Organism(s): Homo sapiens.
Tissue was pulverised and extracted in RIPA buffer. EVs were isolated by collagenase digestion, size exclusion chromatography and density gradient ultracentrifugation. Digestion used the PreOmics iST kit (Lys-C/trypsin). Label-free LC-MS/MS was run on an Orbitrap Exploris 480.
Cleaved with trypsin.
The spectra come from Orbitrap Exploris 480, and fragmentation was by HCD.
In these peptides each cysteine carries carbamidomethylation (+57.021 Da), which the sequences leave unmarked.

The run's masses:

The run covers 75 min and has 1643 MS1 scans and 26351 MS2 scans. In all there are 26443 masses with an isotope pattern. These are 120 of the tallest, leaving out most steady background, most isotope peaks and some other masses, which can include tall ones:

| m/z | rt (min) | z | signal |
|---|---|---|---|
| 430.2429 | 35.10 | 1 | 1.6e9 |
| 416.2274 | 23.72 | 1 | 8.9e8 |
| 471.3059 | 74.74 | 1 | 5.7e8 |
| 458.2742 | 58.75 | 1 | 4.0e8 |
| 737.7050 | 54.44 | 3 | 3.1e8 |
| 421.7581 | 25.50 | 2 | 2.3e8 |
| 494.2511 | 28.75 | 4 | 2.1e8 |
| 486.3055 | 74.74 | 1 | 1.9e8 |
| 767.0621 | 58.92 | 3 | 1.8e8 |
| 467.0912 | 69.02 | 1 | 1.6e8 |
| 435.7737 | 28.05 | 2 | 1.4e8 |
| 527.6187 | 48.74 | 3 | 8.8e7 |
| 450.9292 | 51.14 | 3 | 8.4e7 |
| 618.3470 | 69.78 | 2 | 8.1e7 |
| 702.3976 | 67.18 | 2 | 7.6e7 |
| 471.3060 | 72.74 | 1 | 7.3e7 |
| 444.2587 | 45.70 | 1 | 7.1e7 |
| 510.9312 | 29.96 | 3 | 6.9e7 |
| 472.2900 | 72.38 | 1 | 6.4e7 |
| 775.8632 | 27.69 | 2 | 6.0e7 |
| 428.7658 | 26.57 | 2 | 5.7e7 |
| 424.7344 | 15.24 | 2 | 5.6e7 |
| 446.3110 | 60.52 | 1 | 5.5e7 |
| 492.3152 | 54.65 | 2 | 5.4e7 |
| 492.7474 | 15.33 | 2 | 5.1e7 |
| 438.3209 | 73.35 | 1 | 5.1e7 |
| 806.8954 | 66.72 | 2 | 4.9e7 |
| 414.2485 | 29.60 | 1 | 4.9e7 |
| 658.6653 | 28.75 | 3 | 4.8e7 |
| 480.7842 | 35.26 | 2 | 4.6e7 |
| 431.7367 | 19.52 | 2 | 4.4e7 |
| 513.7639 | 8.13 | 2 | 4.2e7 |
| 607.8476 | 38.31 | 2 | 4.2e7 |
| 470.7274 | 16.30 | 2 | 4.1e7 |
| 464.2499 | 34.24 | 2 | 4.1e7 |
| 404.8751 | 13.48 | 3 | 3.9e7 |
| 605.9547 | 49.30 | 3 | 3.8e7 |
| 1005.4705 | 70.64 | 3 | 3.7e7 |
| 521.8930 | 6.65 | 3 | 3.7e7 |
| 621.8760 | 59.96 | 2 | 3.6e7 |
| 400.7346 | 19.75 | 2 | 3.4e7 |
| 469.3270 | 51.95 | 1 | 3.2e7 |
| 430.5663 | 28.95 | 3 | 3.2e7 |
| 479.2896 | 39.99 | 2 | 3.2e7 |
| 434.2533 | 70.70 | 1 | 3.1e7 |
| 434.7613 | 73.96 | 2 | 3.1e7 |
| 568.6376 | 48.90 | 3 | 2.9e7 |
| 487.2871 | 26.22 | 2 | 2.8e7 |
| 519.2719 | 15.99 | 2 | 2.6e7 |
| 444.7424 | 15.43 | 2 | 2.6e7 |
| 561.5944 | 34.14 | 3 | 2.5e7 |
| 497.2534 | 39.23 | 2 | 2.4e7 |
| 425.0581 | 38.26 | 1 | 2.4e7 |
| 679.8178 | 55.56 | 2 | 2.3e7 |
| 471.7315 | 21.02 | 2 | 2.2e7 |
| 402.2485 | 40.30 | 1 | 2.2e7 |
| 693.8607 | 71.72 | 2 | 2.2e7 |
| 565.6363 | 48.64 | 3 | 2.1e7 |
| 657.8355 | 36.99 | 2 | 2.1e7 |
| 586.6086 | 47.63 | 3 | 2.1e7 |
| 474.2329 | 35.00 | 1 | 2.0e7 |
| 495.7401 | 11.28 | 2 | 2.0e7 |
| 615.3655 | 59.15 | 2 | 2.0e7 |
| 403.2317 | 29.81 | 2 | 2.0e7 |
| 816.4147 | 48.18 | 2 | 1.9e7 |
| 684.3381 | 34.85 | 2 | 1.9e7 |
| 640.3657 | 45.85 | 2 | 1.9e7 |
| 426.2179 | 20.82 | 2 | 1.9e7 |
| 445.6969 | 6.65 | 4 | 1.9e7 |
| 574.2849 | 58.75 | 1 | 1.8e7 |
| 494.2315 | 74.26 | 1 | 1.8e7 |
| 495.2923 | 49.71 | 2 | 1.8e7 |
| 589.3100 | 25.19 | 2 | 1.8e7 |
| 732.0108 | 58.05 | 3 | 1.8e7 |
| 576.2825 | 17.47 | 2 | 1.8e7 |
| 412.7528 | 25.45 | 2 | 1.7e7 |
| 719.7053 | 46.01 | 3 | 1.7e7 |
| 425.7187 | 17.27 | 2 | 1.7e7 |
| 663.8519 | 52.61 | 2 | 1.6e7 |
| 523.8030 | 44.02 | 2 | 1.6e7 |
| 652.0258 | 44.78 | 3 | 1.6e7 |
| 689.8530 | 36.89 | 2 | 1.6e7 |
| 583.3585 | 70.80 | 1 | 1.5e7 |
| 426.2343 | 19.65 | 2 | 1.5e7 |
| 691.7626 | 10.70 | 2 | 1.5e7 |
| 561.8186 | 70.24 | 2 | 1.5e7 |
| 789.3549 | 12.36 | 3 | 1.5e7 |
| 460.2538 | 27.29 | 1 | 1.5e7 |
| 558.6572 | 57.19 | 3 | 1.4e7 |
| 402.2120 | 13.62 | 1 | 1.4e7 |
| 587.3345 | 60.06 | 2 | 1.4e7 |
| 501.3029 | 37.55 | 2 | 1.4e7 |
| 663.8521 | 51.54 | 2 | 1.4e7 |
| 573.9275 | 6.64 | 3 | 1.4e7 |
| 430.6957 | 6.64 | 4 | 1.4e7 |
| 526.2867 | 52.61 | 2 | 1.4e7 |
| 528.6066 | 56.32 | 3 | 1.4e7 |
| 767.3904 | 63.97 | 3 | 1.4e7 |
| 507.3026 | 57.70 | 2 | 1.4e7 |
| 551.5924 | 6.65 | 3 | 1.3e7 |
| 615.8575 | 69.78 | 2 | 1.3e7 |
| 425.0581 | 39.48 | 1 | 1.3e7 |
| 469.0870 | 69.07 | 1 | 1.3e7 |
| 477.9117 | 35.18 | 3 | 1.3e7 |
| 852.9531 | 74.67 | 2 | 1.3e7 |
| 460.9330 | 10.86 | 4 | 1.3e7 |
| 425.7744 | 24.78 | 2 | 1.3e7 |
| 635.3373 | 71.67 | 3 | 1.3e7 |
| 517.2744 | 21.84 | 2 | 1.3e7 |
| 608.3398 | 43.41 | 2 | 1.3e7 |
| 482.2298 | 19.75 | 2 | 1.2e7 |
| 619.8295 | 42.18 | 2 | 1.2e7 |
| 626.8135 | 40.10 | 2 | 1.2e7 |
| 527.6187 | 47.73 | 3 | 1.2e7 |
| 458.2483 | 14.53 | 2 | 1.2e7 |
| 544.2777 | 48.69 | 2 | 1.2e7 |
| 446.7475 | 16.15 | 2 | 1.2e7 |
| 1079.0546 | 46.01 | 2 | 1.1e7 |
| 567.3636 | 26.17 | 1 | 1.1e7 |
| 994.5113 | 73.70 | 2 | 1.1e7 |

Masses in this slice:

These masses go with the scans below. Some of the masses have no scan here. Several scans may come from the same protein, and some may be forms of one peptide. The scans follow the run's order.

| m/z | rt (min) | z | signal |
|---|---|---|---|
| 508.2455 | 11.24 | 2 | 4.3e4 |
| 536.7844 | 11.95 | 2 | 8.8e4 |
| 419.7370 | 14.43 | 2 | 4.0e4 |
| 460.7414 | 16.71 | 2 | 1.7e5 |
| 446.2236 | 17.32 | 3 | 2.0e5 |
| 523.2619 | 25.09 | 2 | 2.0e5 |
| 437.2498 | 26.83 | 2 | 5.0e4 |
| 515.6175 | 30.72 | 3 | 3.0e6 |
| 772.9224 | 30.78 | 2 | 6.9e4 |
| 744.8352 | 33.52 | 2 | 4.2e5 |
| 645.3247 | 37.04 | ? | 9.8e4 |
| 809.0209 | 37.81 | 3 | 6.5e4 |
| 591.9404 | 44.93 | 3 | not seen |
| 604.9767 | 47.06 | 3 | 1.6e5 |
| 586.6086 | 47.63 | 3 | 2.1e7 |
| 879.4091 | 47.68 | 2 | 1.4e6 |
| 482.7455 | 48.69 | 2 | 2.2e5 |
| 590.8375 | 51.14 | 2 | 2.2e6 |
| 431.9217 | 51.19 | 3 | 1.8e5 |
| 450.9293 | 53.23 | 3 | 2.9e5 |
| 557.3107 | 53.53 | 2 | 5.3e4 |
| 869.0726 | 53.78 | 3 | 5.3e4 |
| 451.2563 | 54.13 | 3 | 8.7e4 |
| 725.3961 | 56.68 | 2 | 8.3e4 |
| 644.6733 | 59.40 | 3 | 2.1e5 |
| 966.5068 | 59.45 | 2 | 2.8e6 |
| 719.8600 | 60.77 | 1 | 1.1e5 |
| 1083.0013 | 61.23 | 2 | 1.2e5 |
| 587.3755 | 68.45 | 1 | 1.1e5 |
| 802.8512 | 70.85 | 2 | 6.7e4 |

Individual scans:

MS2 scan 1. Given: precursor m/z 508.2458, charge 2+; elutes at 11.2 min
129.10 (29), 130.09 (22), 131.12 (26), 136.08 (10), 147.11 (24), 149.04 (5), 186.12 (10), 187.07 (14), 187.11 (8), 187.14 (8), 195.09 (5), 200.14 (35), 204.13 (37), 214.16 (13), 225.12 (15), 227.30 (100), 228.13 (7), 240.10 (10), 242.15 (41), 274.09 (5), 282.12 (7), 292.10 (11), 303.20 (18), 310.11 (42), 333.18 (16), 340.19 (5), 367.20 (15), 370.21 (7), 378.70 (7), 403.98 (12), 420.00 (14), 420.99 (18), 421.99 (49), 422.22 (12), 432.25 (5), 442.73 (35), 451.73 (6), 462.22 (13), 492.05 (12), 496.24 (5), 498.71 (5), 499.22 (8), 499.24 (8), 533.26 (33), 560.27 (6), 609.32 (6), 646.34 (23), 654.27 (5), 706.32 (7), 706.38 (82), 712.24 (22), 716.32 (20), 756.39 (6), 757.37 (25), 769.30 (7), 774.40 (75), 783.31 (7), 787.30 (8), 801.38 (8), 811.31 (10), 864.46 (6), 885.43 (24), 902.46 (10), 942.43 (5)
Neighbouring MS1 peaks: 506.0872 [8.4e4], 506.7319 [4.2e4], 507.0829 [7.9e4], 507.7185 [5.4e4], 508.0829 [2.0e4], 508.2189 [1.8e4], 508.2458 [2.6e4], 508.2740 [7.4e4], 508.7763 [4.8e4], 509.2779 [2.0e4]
Best candidate: DGHPLEGYK - very high
Source protein: Collagen alpha-1(VI) chain (COL6A1, P12109)
Peak identities: y6 706.38 | b3 310.11 | y1-H2O 129.10 | y1 147.11 | y1-NH3 130.09 | y3 367.20 | y7++ 422.22 | b3-H2O 292.10 | imm(Y) 136.08 | precursor-H2O++ 499.24 | b7 706.32 | a3 282.12 | y5 609.32 | int(PLEGY) 560.27 | int(PLE) 340.19 | y4 496.24

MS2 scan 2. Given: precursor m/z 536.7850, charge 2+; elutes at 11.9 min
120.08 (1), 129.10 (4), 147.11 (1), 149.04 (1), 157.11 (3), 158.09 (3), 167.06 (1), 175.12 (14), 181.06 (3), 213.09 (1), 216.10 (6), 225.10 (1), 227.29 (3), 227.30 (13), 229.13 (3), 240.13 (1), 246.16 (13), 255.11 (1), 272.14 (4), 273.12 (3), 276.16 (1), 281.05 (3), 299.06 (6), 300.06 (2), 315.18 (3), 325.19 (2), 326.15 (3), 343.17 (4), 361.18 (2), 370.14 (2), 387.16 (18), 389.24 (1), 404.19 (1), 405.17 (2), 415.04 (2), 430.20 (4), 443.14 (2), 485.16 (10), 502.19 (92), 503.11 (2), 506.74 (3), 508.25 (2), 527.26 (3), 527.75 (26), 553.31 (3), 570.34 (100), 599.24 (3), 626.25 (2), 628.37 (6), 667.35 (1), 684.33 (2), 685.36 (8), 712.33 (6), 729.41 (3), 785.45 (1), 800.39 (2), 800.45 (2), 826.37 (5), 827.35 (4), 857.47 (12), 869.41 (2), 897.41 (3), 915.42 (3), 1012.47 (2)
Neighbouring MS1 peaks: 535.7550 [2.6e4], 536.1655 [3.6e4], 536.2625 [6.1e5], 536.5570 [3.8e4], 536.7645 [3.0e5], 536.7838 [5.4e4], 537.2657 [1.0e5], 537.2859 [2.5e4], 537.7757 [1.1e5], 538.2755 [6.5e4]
Best candidate: SQGATPAAIEK - high
Source protein: Collagen alpha-1(VI) chain (COL6A1, P12109)
Peak identities: y9 857.47 | y6 628.37 | b2 216.10 | y1-H2O 129.10 | y7 729.41 | b3 273.12 | b4-H2O 326.15 | y8 800.45 | b8 684.33 | y1 147.11 | b3-H2O 255.11 | y3 389.24 | y2 276.16

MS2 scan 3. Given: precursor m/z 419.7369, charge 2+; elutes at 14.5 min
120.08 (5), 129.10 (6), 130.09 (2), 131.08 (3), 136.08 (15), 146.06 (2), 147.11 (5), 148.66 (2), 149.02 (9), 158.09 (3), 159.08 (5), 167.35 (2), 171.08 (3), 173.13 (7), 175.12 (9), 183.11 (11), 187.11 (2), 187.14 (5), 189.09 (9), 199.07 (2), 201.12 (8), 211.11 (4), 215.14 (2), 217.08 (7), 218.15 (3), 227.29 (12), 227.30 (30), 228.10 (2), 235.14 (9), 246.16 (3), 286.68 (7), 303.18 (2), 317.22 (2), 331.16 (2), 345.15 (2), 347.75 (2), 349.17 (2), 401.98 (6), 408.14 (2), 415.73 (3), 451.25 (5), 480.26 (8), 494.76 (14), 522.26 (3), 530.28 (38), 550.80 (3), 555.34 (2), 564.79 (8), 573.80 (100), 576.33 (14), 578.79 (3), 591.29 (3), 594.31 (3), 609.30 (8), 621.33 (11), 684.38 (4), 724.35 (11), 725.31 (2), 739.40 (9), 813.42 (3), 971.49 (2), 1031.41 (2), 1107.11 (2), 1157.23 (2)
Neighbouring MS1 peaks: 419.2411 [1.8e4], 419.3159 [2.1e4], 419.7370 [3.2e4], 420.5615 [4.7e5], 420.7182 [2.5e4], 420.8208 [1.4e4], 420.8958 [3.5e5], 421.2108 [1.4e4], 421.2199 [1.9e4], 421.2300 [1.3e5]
Best candidate: TVSSFVAK - very low
Source protein: Isoform C of Fibulin-1 (FBLN1, P23142-4), if the peptide is right
Peak identities: b2-H2O 183.11 | b6 621.33 | b2 201.12 | a2 173.13 | y1-H2O 129.10 | y1 147.11 | imm(F) 120.08 | b5 522.26 | y2 218.15 | y1-NH3 130.09 | y3 317.22

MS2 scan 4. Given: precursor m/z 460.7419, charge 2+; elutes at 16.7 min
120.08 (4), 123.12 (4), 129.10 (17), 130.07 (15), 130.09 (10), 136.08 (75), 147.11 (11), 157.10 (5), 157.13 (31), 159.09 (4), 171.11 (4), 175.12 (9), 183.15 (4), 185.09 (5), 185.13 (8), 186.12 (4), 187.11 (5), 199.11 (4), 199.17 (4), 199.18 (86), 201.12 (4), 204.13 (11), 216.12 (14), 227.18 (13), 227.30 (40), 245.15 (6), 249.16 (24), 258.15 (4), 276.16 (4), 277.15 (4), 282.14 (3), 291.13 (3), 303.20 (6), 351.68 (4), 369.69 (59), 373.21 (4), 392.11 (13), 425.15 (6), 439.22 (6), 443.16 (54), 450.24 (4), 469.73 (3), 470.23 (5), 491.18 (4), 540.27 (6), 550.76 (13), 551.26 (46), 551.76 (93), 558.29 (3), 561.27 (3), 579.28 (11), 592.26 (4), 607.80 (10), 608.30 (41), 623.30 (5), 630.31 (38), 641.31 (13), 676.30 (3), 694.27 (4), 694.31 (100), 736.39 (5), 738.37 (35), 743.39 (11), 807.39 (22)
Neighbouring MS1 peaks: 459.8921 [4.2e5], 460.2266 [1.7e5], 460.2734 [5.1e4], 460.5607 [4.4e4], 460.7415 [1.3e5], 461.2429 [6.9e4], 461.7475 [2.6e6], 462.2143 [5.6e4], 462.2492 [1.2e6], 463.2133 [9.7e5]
Best candidate: LIDEM(+15.99)VGK - very high
Source protein: Protein XRP2 (RP2, O75695)
Peak identities: y6 694.31 | a2 199.18 | y6-CH4SO 630.31 | y7 807.39 | y1-H2O 129.10 | int(DEM(+15.99)) 392.11 | b2 227.18 | y1 147.11 | y5 579.28 | y7-CH4SO 743.39 | y2 204.13 | y1-NH3 130.09 | y3 303.20 | y2-NH3 187.11 | y2-H2O 186.12 | y4 450.24 | int(DEM(+15.99)V) 491.18 | y6-H2O 676.30 | y5-H2O 561.27

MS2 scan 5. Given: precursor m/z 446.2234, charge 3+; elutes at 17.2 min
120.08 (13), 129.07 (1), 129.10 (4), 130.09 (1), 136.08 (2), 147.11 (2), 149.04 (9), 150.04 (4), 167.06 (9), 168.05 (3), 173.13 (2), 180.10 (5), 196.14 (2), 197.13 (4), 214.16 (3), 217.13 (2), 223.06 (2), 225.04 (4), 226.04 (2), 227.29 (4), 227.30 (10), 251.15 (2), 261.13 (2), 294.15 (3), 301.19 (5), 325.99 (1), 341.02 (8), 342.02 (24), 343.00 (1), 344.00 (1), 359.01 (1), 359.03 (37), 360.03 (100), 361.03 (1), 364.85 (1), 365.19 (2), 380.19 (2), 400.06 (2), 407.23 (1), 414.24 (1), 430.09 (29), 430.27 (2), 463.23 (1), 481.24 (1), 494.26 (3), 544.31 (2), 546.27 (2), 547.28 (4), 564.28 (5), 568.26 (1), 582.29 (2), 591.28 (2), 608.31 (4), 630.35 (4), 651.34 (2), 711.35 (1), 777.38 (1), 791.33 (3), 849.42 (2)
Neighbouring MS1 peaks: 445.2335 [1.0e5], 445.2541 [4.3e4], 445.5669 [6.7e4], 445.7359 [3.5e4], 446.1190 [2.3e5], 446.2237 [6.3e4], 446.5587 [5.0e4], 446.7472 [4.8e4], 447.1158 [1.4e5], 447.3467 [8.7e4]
Best candidate: IHETTFNSIM(+15.99)K - high
Source protein: Actin, cytoplasmic 2 (ACTG1, P63261) (or a close relative)
Peak identities: imm(F) 120.08 | b5-H2O 564.28 | y5 608.31 | y1-H2O 129.10 | y2 294.15 | y4 494.26 | b2 251.15 | b3 380.19 | b6++ 365.19 | y1 147.11 | y4-CH4SO 430.27 | b5 582.29 | y5-NH3 591.28 | y5-CH4SO 544.31 | y1-NH3 130.09 | b4 481.24 | y3 407.23 | b4-H2O 463.23 | b6-H2O 711.35

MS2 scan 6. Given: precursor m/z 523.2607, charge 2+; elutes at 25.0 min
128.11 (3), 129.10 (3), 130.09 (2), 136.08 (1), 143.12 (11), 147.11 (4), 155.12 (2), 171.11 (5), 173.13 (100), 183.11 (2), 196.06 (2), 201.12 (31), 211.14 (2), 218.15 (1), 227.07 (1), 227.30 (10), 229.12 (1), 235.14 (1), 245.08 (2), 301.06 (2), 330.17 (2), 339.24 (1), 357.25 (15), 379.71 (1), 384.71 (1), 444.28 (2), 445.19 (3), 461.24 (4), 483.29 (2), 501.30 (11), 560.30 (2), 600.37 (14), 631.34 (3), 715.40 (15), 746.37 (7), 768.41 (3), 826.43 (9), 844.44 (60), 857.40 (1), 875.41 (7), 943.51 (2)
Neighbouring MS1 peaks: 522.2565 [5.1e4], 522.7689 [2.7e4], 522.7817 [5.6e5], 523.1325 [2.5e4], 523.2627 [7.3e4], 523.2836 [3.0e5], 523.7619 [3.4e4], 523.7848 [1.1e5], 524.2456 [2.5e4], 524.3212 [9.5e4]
Best candidate: GLEDAVNEAK - very high
Source protein: Collagen alpha-1(VI) chain (COL6A1, P12109)
Peak identities: y2-NH3 201.12 | a2 143.12 | y7 746.37 | y8 875.41 | b2 171.11 | y1 147.11 | y4 461.24 | y1-H2O 129.10 | y6 631.34 | y3-NH3 330.17 | y5 560.30 | y1-NH3 130.09 | y8-H2O 857.40 | y2 218.15

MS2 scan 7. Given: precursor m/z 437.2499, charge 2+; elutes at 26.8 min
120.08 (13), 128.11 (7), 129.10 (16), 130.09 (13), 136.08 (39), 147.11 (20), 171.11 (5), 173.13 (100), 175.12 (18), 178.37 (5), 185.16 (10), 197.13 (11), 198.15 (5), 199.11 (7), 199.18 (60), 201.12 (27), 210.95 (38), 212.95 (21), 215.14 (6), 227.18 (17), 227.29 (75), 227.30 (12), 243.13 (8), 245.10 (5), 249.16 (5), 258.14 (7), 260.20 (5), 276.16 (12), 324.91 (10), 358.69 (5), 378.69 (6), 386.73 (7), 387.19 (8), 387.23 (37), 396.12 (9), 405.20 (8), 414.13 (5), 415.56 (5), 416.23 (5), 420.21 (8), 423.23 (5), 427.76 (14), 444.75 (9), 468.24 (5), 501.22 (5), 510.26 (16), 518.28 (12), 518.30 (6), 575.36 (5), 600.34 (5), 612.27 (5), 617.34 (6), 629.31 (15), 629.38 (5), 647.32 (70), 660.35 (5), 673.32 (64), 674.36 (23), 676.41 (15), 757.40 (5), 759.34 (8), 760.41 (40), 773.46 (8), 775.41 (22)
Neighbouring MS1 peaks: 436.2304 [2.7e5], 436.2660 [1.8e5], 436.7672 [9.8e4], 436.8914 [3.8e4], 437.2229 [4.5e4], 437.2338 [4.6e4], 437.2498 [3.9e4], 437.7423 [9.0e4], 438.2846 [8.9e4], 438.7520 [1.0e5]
Best candidate: ILELEEK - moderate / ILEEIEK - very low
Source protein: Integrin alpha-4 (ITGA4, P13612) (or a close relative), if the peptide is right
Peak identities (first sequence): y5 647.32 | a2 199.18 | y6 760.41 | y1 147.11 | b2 227.18 | y1-H2O 129.10 | y5-H2O 629.31 | y1-NH3 130.09 | y4 518.28 | y2 276.16 | y3-H2O 387.19 | y3 405.20 | y2-H2O 258.14 | int(ELEE) 501.22

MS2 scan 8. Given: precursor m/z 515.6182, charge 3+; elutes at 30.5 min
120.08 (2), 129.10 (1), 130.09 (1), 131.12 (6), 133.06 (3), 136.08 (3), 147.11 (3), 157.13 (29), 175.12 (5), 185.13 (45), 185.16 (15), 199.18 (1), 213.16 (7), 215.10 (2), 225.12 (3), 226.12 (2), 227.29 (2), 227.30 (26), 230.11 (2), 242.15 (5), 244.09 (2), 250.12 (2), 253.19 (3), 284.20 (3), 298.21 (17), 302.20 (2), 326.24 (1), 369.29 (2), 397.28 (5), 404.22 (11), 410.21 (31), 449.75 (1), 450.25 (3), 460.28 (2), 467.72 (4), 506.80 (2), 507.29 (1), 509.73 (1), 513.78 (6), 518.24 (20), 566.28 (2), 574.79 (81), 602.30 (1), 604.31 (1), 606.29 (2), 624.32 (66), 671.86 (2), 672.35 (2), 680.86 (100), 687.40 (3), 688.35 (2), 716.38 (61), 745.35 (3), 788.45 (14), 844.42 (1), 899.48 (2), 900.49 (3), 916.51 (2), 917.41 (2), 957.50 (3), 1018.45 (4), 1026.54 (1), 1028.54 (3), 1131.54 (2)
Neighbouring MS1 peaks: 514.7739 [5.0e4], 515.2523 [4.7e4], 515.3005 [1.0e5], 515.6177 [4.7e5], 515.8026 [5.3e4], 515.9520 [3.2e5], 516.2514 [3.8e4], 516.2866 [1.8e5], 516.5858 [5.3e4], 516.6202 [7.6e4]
Best candidate: IALVITDGRSDTQR - very high
Source protein: Collagen alpha-1(VI) chain (COL6A1, P12109)
Peak identities: y12++ 680.86 | y10++ 574.79 | y11++ 624.32 | y13++ 716.38 | b2 185.13 | y7++ 410.21 | a2 157.13 | y9++ 518.24 | b3 298.21 | int(LV-CO) 185.16 | y3 404.22 | int(LV) 213.16 | y1 175.12 | b4 397.28 | y9-NH3 1018.45 | y8++ 467.72 | int(ALV) 284.20 | y5 606.29 | y12-NH3++ 672.35 | a4 369.29 | y8-NH3 917.41 | y10-NH3 1131.54 | int(TQ) 230.11 | y10-NH3++ 566.28 | y12-H2O++ 671.86 | y9-NH3++ 509.73 | int(LVI) 326.24

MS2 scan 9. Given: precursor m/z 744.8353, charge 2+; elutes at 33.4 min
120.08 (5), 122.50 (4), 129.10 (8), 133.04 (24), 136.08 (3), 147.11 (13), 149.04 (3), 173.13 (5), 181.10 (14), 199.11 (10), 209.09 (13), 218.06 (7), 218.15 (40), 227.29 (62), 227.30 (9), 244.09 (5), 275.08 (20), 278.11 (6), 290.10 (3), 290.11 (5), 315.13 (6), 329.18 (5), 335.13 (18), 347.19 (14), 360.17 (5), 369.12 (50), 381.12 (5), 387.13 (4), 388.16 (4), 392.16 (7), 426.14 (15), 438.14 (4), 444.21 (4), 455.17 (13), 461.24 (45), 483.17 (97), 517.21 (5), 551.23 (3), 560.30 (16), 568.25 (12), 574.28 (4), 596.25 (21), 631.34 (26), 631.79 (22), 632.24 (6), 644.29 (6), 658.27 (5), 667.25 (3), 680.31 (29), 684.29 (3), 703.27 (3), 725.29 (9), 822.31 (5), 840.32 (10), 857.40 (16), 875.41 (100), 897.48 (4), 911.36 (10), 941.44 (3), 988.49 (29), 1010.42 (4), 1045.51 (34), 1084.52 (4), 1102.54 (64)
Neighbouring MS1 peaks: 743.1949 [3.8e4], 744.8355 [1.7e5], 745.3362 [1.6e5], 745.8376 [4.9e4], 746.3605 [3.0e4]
Against scan 6, the neutral mass is about 443.15 Da heavier. The peaks in common include scan 6's y1, y2, y4, y5, y6 and y8.
Best candidate: EPCGGLEDAVNEAK - very high
Source protein: Collagen alpha-1(VI) chain (COL6A1, P12109)
Peak identities: y8 875.41 | b5-H2O 483.17 | y11 1102.54 | b3-H2O 369.12 | y4 461.24 | y2 218.15 | y10 1045.51 | y9 988.49 | y13++ 680.31 | y6 631.34 | imm(C(cam)) 133.04 | y12++ 631.79 | b6-H2O 596.25 | int(CGG) 275.08 | y5 560.30 | y8-H2O 857.40 | b4-H2O 426.14 | y3 347.19 | b2-H2O 209.09 | y1 147.11 | a2 199.11 | b9-H2O 911.36 | b8-H2O 840.32 | b7-H2O 725.29 | y1-H2O 129.10 | int(CG) 218.06 | int(NEA) 315.13 | y3-H2O 329.18 | int(NE) 244.09 | y11-H2O 1084.52 | b3 387.13 | int(CGGL) 388.16 | b10-H2O 1010.42 | y4-NH3 444.21

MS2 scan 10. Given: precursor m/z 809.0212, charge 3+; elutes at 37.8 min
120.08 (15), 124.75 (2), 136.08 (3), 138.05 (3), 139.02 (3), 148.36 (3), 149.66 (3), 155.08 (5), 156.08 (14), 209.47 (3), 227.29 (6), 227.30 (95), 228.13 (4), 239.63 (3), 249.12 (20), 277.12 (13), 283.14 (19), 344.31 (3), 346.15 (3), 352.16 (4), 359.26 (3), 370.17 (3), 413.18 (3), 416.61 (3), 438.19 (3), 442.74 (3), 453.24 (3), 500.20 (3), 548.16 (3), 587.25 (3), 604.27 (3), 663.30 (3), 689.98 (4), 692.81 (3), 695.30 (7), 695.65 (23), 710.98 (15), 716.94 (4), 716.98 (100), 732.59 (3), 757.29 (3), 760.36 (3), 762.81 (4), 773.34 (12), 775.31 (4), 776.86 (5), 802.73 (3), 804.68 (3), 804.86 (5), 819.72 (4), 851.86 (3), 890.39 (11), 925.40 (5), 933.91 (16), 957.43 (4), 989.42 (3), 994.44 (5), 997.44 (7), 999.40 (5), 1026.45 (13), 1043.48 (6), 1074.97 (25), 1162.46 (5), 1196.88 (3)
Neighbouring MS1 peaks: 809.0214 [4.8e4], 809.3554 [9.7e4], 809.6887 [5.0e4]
Best candidate: FEPGQSYAGVVQYSHSQM(+15.99)QEH - very high
Source protein: Collagen alpha-1(VI) chain (COL6A1, P12109)
Peak identities: y19+++ 716.98 | y19++ 1074.97 | a2 249.12 | int(PGQ) 283.14 | y16++ 933.91 | imm(F) 120.08 | y1 156.08 | b2 277.12 | y18++ 1026.45 | y13++ 773.34 | y15++ 890.39 | y11++ 695.30 | y8 999.40 | y9 1162.46 | y18-CH4SO++ 994.44 | y6 775.31 | int(AGV) 228.13 | y6-H2O 757.29 | y11-CH4SO++ 663.30 | imm(Y) 136.08 | y17-NH3++ 989.42 | y3 413.18 | int(PGQS) 370.17 | int(PGQSYA) 604.27 | y8++ 500.20

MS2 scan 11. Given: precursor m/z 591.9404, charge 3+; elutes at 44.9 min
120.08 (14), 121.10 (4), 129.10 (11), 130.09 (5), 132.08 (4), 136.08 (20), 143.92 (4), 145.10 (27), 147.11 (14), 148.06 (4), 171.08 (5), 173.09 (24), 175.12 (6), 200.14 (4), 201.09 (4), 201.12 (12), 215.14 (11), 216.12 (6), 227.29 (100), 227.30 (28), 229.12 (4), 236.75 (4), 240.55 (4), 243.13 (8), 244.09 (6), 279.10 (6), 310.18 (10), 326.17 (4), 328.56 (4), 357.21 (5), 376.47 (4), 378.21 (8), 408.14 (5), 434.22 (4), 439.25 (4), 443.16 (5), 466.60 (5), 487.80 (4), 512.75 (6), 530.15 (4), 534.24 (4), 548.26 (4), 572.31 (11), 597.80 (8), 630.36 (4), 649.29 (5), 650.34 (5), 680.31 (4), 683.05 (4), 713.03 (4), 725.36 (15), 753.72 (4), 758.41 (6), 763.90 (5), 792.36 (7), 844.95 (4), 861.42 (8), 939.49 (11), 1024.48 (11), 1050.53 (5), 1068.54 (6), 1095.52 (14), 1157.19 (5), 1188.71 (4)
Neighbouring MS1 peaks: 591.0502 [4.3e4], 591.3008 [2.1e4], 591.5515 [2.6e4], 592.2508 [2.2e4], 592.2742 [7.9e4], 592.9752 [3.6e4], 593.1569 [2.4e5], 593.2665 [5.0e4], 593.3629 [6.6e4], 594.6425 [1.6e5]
Best candidate: TAEYDVAYGESH(+15.99)LFR - very low
Source protein: Collagen alpha-1(VI) chain (COL6A1, P12109), if the peptide is right
Peak identities: a2 145.10 | b2 173.09 | imm(Y) 136.08 | imm(F) 120.08 | y9 1095.52 | y8 1024.48 | y10++ 597.80 | y7 861.42 | y13-H2O++ 792.36 | y8++ 512.75 | y1 175.12 | int(EYD) 408.14 | y9++ 548.26

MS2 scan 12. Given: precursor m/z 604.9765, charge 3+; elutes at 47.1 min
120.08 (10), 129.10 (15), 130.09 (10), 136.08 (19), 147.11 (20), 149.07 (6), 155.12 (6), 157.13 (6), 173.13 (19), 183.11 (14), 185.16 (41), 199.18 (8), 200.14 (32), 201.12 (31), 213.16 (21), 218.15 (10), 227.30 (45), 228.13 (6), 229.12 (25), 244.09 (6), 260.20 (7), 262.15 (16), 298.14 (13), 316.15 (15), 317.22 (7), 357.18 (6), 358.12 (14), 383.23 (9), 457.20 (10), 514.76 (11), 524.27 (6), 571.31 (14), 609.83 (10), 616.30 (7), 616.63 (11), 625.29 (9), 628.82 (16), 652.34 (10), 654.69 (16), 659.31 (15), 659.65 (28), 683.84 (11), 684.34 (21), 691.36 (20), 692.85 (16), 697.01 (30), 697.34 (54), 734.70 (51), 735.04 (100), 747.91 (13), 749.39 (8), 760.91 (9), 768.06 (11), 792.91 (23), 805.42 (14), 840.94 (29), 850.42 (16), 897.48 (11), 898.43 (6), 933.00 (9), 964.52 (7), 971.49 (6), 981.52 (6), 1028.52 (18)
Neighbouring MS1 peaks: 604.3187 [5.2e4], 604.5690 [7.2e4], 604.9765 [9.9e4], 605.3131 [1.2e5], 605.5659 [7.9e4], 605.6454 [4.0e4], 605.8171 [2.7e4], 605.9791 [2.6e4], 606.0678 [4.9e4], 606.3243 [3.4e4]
Best candidate: LDSLQDIGM(+15.99)DHQALLK - very high
Source protein: Nucleobindin-2 (NUCB2, P80303)
Peak identities: a2 201.12 | b2 229.12 | y14++ 792.91 | y12-NH3++ 684.34 | y1 147.11 | y9 1028.52 | y15++ 850.42 | y12++ 692.85 | y11++ 628.82 | b3 316.15 | y1-H2O 129.10 | y10++ 571.31 | b3-H2O 298.14 | y9++ 514.76 | y12-H2O++ 683.84 | y1-NH3 130.09 | y14-CH4SO++ 760.91 | y13++ 749.39 | y2 260.20 | y9-CH4SO 964.52 | y8 971.49 | int(LQD) 357.18

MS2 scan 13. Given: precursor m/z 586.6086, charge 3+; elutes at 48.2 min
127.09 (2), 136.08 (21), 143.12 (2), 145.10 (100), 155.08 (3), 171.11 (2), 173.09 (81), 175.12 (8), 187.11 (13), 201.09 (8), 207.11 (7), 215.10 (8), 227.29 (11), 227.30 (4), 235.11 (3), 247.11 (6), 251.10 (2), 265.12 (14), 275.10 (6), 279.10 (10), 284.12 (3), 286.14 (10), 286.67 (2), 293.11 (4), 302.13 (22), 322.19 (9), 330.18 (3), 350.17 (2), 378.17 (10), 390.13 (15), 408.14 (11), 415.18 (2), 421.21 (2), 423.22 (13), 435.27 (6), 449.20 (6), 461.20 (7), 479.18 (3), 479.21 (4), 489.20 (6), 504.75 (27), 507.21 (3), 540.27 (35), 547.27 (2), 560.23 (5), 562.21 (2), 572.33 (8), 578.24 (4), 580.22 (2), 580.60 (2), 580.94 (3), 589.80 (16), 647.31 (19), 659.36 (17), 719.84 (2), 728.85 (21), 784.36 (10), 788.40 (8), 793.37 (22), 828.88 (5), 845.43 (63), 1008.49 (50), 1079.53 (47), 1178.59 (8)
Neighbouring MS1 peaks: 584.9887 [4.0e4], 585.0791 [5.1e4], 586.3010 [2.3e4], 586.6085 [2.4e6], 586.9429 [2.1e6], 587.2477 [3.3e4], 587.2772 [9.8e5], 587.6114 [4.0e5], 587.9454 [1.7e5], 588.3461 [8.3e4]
Best candidate: TAEYDVAYGESHLFR - very high
Source protein: Collagen alpha-1(VI) chain (COL6A1, P12109)
Peak identities: a2 145.10 | b2 173.09 | y7 845.43 | y8 1008.49 | y9 1079.53 | y9++ 540.27 | y8++ 504.75 | y13++ 793.37 | b3 302.13 | y12++ 728.85 | imm(Y) 136.08 | y11++ 647.31 | y5 659.36 | y10++ 589.80 | int(EYD-H2O) 390.13 | int(EY-CO) 265.12 | y7++ 423.22 | int(DV-CO) 187.11 | int(EYD) 408.14 | int(YD) 279.10 | y13-H2O++ 784.36 | int(YDV) 378.17 | int(DVA) 286.14 | y2 322.19 | y6 788.40 | int(DV) 215.10 | y10 1178.59 | int(AE) 201.09 | y4 572.33 | y1 175.12 | int(AY-CO) 207.11 | y3 435.27 | int(EY-H2O) 275.10 | int(YDVA) 449.20 | y14++ 828.88 | int(EY) 293.11 | precursor-H2O+++ iso1 580.94 | int(AEYD) 479.18 | y5++ 330.18 | b2-H2O 155.08 | b3-H2O 284.12 | int(EYDV) 507.21 | int(AY) 235.11 | int(VA) 171.11 | precursor-H2O+++ 580.60 | int(YD-CO) 251.10 | b5 580.22 | y4++ 286.67 | y12-H2O++ 719.84 | b5-H2O 562.21 | int(VA-CO) 143.12

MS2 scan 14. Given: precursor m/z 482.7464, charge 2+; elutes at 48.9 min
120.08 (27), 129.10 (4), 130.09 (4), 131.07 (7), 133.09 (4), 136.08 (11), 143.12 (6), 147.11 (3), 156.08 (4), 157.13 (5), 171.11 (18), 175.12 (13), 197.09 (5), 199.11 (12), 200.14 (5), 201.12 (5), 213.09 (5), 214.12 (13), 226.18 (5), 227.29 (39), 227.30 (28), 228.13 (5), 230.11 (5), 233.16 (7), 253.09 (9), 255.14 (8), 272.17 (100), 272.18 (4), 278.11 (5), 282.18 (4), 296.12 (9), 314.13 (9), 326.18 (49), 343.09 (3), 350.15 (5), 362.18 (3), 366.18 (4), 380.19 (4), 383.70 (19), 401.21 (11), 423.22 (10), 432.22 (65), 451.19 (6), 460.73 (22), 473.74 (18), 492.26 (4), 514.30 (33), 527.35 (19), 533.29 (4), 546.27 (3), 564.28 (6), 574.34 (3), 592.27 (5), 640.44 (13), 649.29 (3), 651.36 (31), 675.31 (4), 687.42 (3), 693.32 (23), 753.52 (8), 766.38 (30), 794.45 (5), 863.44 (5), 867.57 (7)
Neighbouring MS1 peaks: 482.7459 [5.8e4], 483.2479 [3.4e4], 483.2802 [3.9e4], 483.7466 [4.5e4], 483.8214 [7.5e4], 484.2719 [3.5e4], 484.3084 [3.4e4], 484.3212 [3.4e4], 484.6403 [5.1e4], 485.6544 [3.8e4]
Best candidate: TPDHLEPR - very high
Source protein: Collagen alpha-1(VI) chain (COL6A1, P12109)
Peak identities: y2 272.17 | y7++ 432.22 | y5++ 326.18 | y4 514.30 | y5 651.36 | y6 766.38 | b6 693.32 | y6++ 383.70 | precursor-H2O++ 473.74 | a2 171.11 | y1 175.12 | b2 199.11 | y3 401.21 | y7-H2O++ 423.22 | b3-H2O 296.12 | b3 314.13 | int(DH) 253.09 | y2-NH3 255.14 | b5 564.28 | b4 451.19 | int(PDHLE) 592.27 | y7 863.44 | int(PD) 213.09 | int(PDH) 350.15 | b6-H2O 675.31 | int(HLE) 380.19 | int(DHL) 366.18 | int(HLE-H2O) 362.18 | b5-H2O 546.27

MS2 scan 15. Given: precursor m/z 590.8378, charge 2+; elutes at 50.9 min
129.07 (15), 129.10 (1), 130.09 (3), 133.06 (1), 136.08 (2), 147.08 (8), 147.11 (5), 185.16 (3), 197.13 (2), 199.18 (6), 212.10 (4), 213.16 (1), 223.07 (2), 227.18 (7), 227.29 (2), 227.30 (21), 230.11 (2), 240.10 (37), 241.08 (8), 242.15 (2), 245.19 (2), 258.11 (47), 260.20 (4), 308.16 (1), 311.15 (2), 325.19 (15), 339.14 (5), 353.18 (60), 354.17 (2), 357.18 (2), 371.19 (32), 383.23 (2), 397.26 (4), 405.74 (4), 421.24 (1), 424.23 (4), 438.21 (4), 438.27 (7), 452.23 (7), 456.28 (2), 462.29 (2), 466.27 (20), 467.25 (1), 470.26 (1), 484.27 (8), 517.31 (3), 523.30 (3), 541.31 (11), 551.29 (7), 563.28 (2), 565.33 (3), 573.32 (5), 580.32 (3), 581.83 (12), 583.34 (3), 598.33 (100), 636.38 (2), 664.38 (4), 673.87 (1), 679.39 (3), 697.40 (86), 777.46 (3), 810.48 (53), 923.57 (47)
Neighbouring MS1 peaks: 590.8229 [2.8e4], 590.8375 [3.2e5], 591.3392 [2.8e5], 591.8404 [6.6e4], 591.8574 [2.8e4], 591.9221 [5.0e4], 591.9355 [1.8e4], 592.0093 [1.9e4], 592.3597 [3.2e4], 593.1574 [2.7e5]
Best candidate: EQLLVGGSHLK - very high
Source protein: Collagen alpha-1(VI) chain (COL6A1, P12109)
Peak identities: y6 598.33 | b3-H2O 353.18 | y8 810.48 | y9 923.57 | b2 258.11 | b2-H2O 240.10 | b3 371.19 | b4-H2O 466.27 | precursor-H2O++ 581.83 | y5 541.31 | b4 484.27 | b2-NH3 241.08 | int(LL) 227.18 | int(LL-CO) 199.18 | y1 147.11 | int(GGSH) 339.14 | y2 260.20 | y3 397.26 | y8++ 405.74 | b5-H2O 565.33 | int(LV-CO) 185.16 | y5-H2O 523.30 | b5 583.34 | y6-H2O 580.32 | y10-H2O++ 517.31 | y1-NH3 130.09 | a2 230.11 | b3-NH3 354.17 | y9++ 462.29 | int(QL) 242.15 | a4 456.28 | int(LV) 213.16 | b4-NH3 467.25 | y1-H2O 129.10

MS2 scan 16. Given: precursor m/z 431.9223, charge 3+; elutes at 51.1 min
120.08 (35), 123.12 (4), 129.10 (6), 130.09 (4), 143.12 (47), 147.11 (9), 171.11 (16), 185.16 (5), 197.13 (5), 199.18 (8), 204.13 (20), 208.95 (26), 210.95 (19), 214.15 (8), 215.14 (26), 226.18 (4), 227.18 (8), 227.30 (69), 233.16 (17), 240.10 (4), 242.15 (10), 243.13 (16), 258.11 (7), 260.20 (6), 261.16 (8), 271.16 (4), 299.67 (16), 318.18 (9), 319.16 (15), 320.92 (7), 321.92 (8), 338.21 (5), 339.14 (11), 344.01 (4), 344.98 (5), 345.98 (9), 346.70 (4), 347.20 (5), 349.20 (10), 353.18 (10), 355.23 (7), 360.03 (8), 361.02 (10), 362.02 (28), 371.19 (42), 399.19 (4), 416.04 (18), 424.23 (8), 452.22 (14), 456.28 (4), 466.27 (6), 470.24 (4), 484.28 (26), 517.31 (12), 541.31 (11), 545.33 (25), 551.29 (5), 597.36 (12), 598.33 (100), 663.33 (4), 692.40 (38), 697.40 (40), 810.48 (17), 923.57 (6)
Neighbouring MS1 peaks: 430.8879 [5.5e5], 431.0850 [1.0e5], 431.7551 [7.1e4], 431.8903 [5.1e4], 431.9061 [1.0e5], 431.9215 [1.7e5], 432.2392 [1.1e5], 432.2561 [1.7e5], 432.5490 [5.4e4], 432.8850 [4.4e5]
Against scan 15, this peptide measures about 113.08 Da heavier. The peaks in common include scan 15's y1, y2, y5, y6 and y9. Moved by the same mass: that scan's b2 to 371.19 (b3 here), b3 to 484.28 (b4 here), b4 to 597.36 (b5 here).
Best candidate: LEQLLVGGSHLK - very high
Source protein: Collagen alpha-1(VI) chain (COL6A1, P12109)
Peak identities: y6 598.33 | b3 371.19 | y7 697.40 | a2 215.14 | b4 484.28 | b2 243.13 | y6++ 299.67 | y10-H2O++ 517.31 | b5 597.36 | int(GGSH) 339.14 | y5 541.31 | b3-H2O 353.18 | y7++ 349.20 | y1 147.11 | int(QLL) 355.23 | b4-H2O 466.27 | y2 260.20 | y9 923.57 | y1-H2O 129.10 | y1-NH3 130.09 | a4 456.28 | y5++ 271.16

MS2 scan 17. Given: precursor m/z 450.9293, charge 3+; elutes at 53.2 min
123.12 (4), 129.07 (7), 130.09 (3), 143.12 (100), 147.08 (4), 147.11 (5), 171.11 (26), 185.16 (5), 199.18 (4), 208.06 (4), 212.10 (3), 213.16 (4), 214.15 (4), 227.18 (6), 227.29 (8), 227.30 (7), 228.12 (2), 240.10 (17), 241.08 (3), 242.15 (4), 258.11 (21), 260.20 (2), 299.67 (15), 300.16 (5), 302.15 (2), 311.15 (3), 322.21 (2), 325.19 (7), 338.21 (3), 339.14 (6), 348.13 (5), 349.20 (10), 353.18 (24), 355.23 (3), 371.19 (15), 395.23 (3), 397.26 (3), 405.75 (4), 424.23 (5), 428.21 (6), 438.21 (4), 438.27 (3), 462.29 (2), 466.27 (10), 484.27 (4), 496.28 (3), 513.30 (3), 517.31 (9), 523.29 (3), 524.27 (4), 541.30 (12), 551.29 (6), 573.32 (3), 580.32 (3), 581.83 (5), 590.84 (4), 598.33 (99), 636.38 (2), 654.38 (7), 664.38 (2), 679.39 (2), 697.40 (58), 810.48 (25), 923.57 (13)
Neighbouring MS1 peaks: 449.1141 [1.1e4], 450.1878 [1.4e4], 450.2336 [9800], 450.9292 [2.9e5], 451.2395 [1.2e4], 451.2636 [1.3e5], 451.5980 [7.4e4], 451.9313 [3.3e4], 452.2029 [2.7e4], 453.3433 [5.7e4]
Compared with scan 16, the neutral mass is about 57.02 Da heavier. Recurring here: scan 16's y1, y2, y6, y6++, y7, y7++ and y9. Shifted by that mass: that scan's b2 to 300.16 (b3 here), b3 to 428.21 (b4 here), b4 to 541.30 (b5 here), b5 to 654.38 (b6 here).
Best candidate: GLEQLLVGGSHLK - very high
Source protein: Collagen alpha-1(VI) chain (COL6A1, P12109)
Peak identities: a2 143.12 | y6 598.33 | y7 697.40 | b2 171.11 | int(LEQ-H2O) 353.18 | int(EQ) 258.11 | int(EQ-H2O) 240.10 | int(LEQ) 371.19 | y6++ 299.67 | y9 923.57 | b5 541.30 | y7++ 349.20 | y10-H2O++ 517.31 | b6 654.38 | int(GGSH) 339.14 | int(LL) 227.18 | b4 428.21 | int(LV-CO) 185.16 | y1 147.11 | y11-H2O++ 581.83 | b3 300.16 | int(LL-CO) 199.18 | b5-NH3 524.27 | int(QL-CO) 214.15 | y11++ 590.84 | int(LEQL) 484.27 | y8++ 405.75 | int(LV) 213.16 | int(QL) 242.15 | y3 397.26 | a5 513.30 | y6-H2O 580.32 | b5-H2O 523.29 | y1-NH3 130.09 | int(QLL) 355.23 | y7-H2O 679.39 | y9++ 462.29 | y2 260.20 | b6-H2O 636.38

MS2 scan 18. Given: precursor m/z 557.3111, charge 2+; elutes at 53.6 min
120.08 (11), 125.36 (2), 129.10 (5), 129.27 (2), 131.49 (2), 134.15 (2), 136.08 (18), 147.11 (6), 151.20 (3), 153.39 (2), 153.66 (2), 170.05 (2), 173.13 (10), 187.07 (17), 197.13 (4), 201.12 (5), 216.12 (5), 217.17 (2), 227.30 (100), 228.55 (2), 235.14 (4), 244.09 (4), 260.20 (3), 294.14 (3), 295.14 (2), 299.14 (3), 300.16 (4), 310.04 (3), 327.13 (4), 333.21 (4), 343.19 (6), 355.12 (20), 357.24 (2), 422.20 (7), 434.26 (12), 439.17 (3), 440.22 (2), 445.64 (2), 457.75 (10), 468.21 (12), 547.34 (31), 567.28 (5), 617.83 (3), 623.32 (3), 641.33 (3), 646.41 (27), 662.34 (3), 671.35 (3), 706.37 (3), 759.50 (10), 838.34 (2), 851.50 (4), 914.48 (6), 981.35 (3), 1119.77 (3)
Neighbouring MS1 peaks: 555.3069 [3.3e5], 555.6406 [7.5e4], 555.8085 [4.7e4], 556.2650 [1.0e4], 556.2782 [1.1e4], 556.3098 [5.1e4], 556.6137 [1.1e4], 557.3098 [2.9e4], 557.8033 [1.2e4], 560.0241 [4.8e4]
Best candidate: (-17.03)-QGGELVITSVK - very high
Source protein: Secreted frizzled-related protein 2 (SFRP2, Q96HF1)
Peak identities: y5 547.34 | y6 646.41 | b4 355.12 | y4 434.26 | b5 468.21 | y7 759.50 | y1 147.11 | b6 567.28 | y1-H2O 129.10 | a4 327.13 | int(GEL) 300.16 | y3 333.21 | int(GGE) 244.09 | a5 440.22

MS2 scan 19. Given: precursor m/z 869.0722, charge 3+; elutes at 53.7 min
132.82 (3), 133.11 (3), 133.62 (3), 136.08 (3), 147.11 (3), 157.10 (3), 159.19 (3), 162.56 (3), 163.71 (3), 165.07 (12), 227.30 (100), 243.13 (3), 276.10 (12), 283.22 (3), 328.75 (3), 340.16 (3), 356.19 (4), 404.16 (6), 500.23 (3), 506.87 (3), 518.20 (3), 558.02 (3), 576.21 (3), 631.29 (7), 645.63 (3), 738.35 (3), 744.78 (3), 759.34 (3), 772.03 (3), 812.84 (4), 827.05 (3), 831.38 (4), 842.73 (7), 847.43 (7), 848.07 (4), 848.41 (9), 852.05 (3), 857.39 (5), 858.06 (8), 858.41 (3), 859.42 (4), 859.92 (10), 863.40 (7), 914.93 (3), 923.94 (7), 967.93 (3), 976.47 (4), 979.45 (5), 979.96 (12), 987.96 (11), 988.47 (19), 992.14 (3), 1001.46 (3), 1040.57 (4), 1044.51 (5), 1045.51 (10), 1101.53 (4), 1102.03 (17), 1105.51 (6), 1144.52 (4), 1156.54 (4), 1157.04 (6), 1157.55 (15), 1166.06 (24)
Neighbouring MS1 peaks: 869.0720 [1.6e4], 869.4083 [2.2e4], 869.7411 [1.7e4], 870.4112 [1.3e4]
Best candidate: M(+15.99)QQNIQELEEQLEEEESARQK - very high
Source protein: Myosin-9 (MYH9, P35579)
Peak identities: y16++ iso1 988.47 | y19-NH3++ iso1 1157.55 | b2 276.10 | y16-NH3++ iso1 979.96 | y16++ 987.96 | b5 631.29 | y7 847.43 | y15++ 923.94 | precursor-NH3+++ 863.40 | y19-NH3++ 1157.04 | y9 1105.51 | b3 404.16 | y17++ 1044.51 | y16-NH3++ 979.45 | y14++ 859.42 | y8 976.47 | y18++ 1101.53 | int(QNI) 356.19 | y19-H2O++ 1156.54 | b3-CH4SO 340.16 | int(QELE) 500.23 | b4 518.20 | y15-H2O++ 914.93 | y12++ 738.35 | b8 1001.46 | y1 147.11 | b6 759.34

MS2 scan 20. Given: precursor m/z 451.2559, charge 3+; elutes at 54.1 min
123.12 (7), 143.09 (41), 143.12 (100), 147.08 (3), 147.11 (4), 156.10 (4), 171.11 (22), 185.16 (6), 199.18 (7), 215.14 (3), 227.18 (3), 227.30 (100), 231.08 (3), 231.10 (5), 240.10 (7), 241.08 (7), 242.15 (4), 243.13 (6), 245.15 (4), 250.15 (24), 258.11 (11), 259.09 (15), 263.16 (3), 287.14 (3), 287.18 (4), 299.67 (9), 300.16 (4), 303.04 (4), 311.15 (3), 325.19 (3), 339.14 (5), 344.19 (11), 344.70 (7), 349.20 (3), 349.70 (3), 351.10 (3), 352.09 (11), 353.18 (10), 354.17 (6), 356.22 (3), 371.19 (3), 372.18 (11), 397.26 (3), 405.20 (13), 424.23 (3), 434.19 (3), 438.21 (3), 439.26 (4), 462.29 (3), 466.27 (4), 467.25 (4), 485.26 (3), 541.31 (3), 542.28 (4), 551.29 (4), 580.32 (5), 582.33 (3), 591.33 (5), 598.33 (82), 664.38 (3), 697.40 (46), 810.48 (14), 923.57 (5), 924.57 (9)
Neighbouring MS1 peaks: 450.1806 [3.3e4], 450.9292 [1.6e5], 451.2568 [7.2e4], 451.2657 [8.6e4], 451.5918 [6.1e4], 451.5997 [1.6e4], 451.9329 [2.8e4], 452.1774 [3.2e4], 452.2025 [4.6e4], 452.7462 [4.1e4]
Compared with scan 17, the neutral mass is about 0.98 Da heavier. Recurring here: that scan's y1, y3, y6, y6++, y7, y7++, y9 and y9++. Shifted by that mass, divided by the ion's charge: that scan's b5 to 542.28, y11++ to 591.33.
Best candidate: GLEQ(+0.98)LLVGGSHLK - very high
Source protein: Collagen alpha-1(VI) chain (COL6A1, P12109)
Peak identities: a2 143.12 | y6 598.33 | y7 697.40 | b2 171.11 | int(EQ(+0.98)) 259.09 | y8 810.48 | int(LEQ(+0.98)) 372.18 | y6++ 299.67 | int(LL-CO) 199.18 | int(EQ(+0.98)-H2O) 241.08 | int(LE) 243.13 | int(LEQ(+0.98)-H2O) 354.17 | int(GGSH) 339.14 | y11++ 591.33 | y9 923.57 | y6-H2O 580.32 | int(EQ(+0.98)-CO) 231.10 | y1 147.11 | b5 542.28 | b3 300.16 | y5 541.31 | int(LE-CO) 215.14 | int(LEQ(+0.98)L) 485.26 | y3 397.26 | y9++ 462.29 | y7++ 349.20 | int(LL) 227.18 | int(Q(+0.98)LL) 356.22

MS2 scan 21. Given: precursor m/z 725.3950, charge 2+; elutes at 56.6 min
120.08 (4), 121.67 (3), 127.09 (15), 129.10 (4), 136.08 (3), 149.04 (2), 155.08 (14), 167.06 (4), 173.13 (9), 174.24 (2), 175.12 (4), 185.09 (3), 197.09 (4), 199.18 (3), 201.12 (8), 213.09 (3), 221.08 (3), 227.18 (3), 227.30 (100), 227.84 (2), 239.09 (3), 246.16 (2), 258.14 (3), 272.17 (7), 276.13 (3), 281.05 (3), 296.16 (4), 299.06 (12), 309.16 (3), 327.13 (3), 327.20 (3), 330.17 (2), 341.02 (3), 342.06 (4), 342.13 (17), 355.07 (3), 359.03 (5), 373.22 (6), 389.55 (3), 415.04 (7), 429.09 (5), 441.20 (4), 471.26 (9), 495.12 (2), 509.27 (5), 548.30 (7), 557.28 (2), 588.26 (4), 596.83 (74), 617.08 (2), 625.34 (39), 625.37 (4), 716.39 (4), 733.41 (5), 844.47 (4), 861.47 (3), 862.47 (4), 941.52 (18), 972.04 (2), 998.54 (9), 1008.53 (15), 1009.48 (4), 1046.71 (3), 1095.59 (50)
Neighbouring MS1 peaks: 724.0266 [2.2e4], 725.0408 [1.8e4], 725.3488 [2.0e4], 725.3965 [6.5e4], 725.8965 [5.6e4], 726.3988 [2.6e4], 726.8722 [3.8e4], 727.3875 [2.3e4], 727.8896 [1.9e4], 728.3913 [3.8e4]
Best candidate: SLGPPGPPFNITPR - very high
Source protein: Myoferlin (MYOF, Q9NZM1)
Peak identities: y11++ 596.83 | y10 1095.59 | y12++ 625.34 | y8 941.52 | int(GP-CO) 127.09 | int(GP) 155.08 | a2 173.13 | y9 998.54 | y8++ 471.26 | b2 201.12 | y10++ 548.30 | y2 272.17 | y3 373.22 | b6 509.27 | y1 175.12 | precursor-H2O++ 716.39 | y7 844.47 | imm(F) 120.08 | b3 258.14 | int(GPPG) 309.16
Another precursor seems to contribute: DPEVFQTVSEGLK [z=2] - b2 213.09 | b3 342.13 | b4 441.20 | b5 588.26 | y7 733.41 | y8 861.47 | y9 1008.53

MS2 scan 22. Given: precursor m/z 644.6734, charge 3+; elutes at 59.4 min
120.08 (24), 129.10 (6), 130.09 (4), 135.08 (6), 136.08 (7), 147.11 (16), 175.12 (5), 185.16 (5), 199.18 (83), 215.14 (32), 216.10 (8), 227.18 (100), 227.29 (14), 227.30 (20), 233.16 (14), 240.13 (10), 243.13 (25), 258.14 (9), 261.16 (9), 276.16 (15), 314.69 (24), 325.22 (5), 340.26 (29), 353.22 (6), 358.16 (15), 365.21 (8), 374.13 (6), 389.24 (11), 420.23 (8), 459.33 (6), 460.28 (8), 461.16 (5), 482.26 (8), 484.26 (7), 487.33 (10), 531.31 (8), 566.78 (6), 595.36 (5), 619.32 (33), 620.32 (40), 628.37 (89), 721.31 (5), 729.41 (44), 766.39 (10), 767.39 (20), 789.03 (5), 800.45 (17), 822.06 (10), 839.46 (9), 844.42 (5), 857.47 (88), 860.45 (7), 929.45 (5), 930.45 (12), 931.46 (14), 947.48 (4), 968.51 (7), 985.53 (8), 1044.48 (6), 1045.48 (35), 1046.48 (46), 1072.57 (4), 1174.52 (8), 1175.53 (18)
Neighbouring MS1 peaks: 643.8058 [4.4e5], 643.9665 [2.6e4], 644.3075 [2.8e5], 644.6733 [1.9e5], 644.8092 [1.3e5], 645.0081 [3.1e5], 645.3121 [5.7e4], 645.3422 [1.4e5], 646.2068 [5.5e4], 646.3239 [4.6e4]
Against scan 2, the neutral mass is about 859.44 Da heavier. Shared peaks include that scan's y1, y2, y3, y6, y7, y8 and y9.
Best candidate: LLLFSDGNSQGATPAAIEK - very high
Source protein: Collagen alpha-1(VI) chain (COL6A1, P12109)
Peak identities: b2 227.18 | y6 628.37 | y9 857.47 | a2 199.18 | y7 729.41 | b3 340.26 | y6++ 314.69 | imm(F) 120.08 | y8 800.45 | y1 147.11 | y2 276.16 | int(LF-CO) 233.16 | b9-NH3 iso1 931.46 | b9-NH3 930.45 | y3 389.24 | int(PAA) 240.13 | b4 487.33 | y9-H2O 839.46 | y2-H2O 258.14 | int(LF) 261.16 | y4 460.28 | y10 985.53 | int(SQ) 216.10 | int(PAAIE) 482.26 | y7++ 365.21 | y9-H2O++ 420.23 | y5 531.31 | y10-H2O++ 484.26 | y10-NH3 968.51 | b8 860.45 | y1-H2O 129.10 | int(SDGN) 374.13 | a4 459.33 | int(PAAI) 353.22 | y17-H2O++ 844.42 | y11 1072.57 | y1-NH3 130.09 | b9 947.48
Another precursor seems to contribute: IEDYFPEFAR [z=2] - y1 175.12 | b2 243.13 | b3 358.16 | y5 619.32 | y6 766.39 | y7 929.45 | y8 1044.48

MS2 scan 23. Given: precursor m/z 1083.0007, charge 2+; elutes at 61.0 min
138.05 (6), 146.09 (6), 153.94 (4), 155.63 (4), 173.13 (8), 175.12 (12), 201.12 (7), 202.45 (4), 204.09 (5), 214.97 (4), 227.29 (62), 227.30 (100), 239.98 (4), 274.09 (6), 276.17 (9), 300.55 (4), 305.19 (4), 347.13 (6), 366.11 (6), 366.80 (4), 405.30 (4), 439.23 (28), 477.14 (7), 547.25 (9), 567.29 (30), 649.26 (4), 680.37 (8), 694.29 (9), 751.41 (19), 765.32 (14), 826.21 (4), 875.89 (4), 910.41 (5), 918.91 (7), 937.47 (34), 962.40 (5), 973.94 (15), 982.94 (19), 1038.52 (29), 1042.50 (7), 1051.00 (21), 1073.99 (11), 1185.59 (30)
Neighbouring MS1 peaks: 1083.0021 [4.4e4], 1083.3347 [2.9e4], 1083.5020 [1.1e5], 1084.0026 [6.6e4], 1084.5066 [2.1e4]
Best candidate: SLQW(+31.99)M(+15.99)AGGTFTGEALQYTR - high
Source protein: Collagen alpha-1(VI) chain (COL6A1, P12109)
Peak identities: y8 937.47 | y4 567.29 | y10 1185.59 | y9 1038.52 | y3 439.23 | precursor-CH4SO++ 1051.00 | y6 751.41 | y17++ 982.94 | y17-H2O++ 973.94 | b6 765.32 | y1 175.12 | precursor-H2O++ 1073.99 | b4 547.25 | y2 276.17 | b5 694.29 | y5 680.37 | a2 173.13 | y16++ 918.91 | b2 201.12 | int(W(+31.99)M(+15.99)) 366.11 | int(QW(+31.99)) 347.13 | b9-H2O 962.40

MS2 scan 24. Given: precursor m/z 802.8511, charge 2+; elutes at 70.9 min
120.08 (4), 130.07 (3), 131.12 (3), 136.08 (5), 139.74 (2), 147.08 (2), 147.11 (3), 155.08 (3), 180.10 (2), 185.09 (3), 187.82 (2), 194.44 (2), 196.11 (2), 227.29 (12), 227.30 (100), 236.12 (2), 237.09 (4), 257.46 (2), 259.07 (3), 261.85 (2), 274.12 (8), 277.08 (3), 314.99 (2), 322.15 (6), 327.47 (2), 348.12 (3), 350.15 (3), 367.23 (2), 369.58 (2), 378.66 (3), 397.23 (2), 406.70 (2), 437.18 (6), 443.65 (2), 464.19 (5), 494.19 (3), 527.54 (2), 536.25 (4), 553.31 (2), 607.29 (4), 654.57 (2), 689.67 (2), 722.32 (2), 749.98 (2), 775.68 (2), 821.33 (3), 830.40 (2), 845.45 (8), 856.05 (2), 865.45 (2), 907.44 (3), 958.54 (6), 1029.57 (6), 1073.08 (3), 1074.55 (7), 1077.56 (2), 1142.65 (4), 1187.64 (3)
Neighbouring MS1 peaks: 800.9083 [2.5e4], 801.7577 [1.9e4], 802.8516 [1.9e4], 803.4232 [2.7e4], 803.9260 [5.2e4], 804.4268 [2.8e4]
Best candidate: LCYVALDFEQEM(+15.99)A - high
Source protein: Actin, cytoplasmic 2 (ACTG1, P63261) (or a close relative)
Peak identities: b2 274.12 | b3 437.18 | imm(Y) 136.08 | y2 237.09 | imm(F) 120.08 | b5 607.29 | b4 536.25 | y4 494.19 | y7-CH4SO 821.33 | y3-H2O 348.12

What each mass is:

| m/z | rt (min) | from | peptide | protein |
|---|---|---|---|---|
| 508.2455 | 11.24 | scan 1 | DGHPLEGYK | COL6A1 |
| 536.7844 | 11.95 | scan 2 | SQGATPAAIEK | COL6A1 |
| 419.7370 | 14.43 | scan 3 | TVSSFVAK (only a guess) | FBLN1, if the peptide is right |
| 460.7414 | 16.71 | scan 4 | LIDEM(+15.99)VGK | RP2 |
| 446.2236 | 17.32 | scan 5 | IHETTFNSIM(+15.99)K | ACTG1 (or a close relative) |
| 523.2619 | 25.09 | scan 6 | GLEDAVNEAK | COL6A1 |
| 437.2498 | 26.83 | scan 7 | ILELEEK (uncertain) | ITGA4 (or a close relative), if the peptide is right |
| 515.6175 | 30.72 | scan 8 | IALVITDGRSDTQR | COL6A1 |
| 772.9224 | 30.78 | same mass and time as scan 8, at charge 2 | IALVITDGRSDTQR | COL6A1 |
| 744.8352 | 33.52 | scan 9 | EPCGGLEDAVNEAK | COL6A1 |
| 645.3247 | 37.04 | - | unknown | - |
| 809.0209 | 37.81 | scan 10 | FEPGQSYAGVVQYSHSQM(+15.99)QEH | COL6A1 |
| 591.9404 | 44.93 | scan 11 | TAEYDVAYGESH(+15.99)LFR (only a guess) | COL6A1, if the peptide is right |
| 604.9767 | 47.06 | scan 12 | LDSLQDIGM(+15.99)DHQALLK | NUCB2 |
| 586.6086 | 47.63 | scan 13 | TAEYDVAYGESHLFR | COL6A1 |
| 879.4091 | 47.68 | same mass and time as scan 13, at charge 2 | TAEYDVAYGESHLFR | COL6A1 |
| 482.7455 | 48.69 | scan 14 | TPDHLEPR | COL6A1 |
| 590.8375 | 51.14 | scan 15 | EQLLVGGSHLK | COL6A1 |
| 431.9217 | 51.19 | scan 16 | LEQLLVGGSHLK | COL6A1 |
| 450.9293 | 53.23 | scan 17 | GLEQLLVGGSHLK | COL6A1 |
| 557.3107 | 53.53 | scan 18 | (-17.03)-QGGELVITSVK | SFRP2 |
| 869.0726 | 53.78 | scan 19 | M(+15.99)QQNIQELEEQLEEEESARQK | MYH9 |
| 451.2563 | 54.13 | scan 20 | GLEQ(+0.98)LLVGGSHLK | COL6A1 |
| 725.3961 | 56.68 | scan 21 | SLGPPGPPFNITPR | MYOF |
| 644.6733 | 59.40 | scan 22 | LLLFSDGNSQGATPAAIEK | COL6A1 |
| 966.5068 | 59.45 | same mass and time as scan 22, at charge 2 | LLLFSDGNSQGATPAAIEK | COL6A1 |
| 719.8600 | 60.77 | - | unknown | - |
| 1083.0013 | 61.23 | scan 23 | SLQW(+31.99)M(+15.99)AGGTFTGEALQYTR | COL6A1 |
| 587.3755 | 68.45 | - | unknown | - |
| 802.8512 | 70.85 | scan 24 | LCYVALDFEQEM(+15.99)A | ACTG1 (or a close relative) |

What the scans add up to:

- Scans 1, 2, 6, 8, 9, 10, 13, 14, 15, 16, 17, 20, 22 and 23: 13 peptides of Collagen alpha-1(VI) chain (COL6A1, P12109). These scans cover residues 136-148, 158-180, 192-199, 653-673, 693-711, 723-736, 939-957 and 991-1005 of its 1028 residues. Scan 11 may belong here too.
- Scans 5 and 24: 2 peptides of Actin, cytoplasmic 2 (ACTG1, P63261). These scans cover residues 216-228 and 274-284 of its 375 residues. Each could also come from a close relative.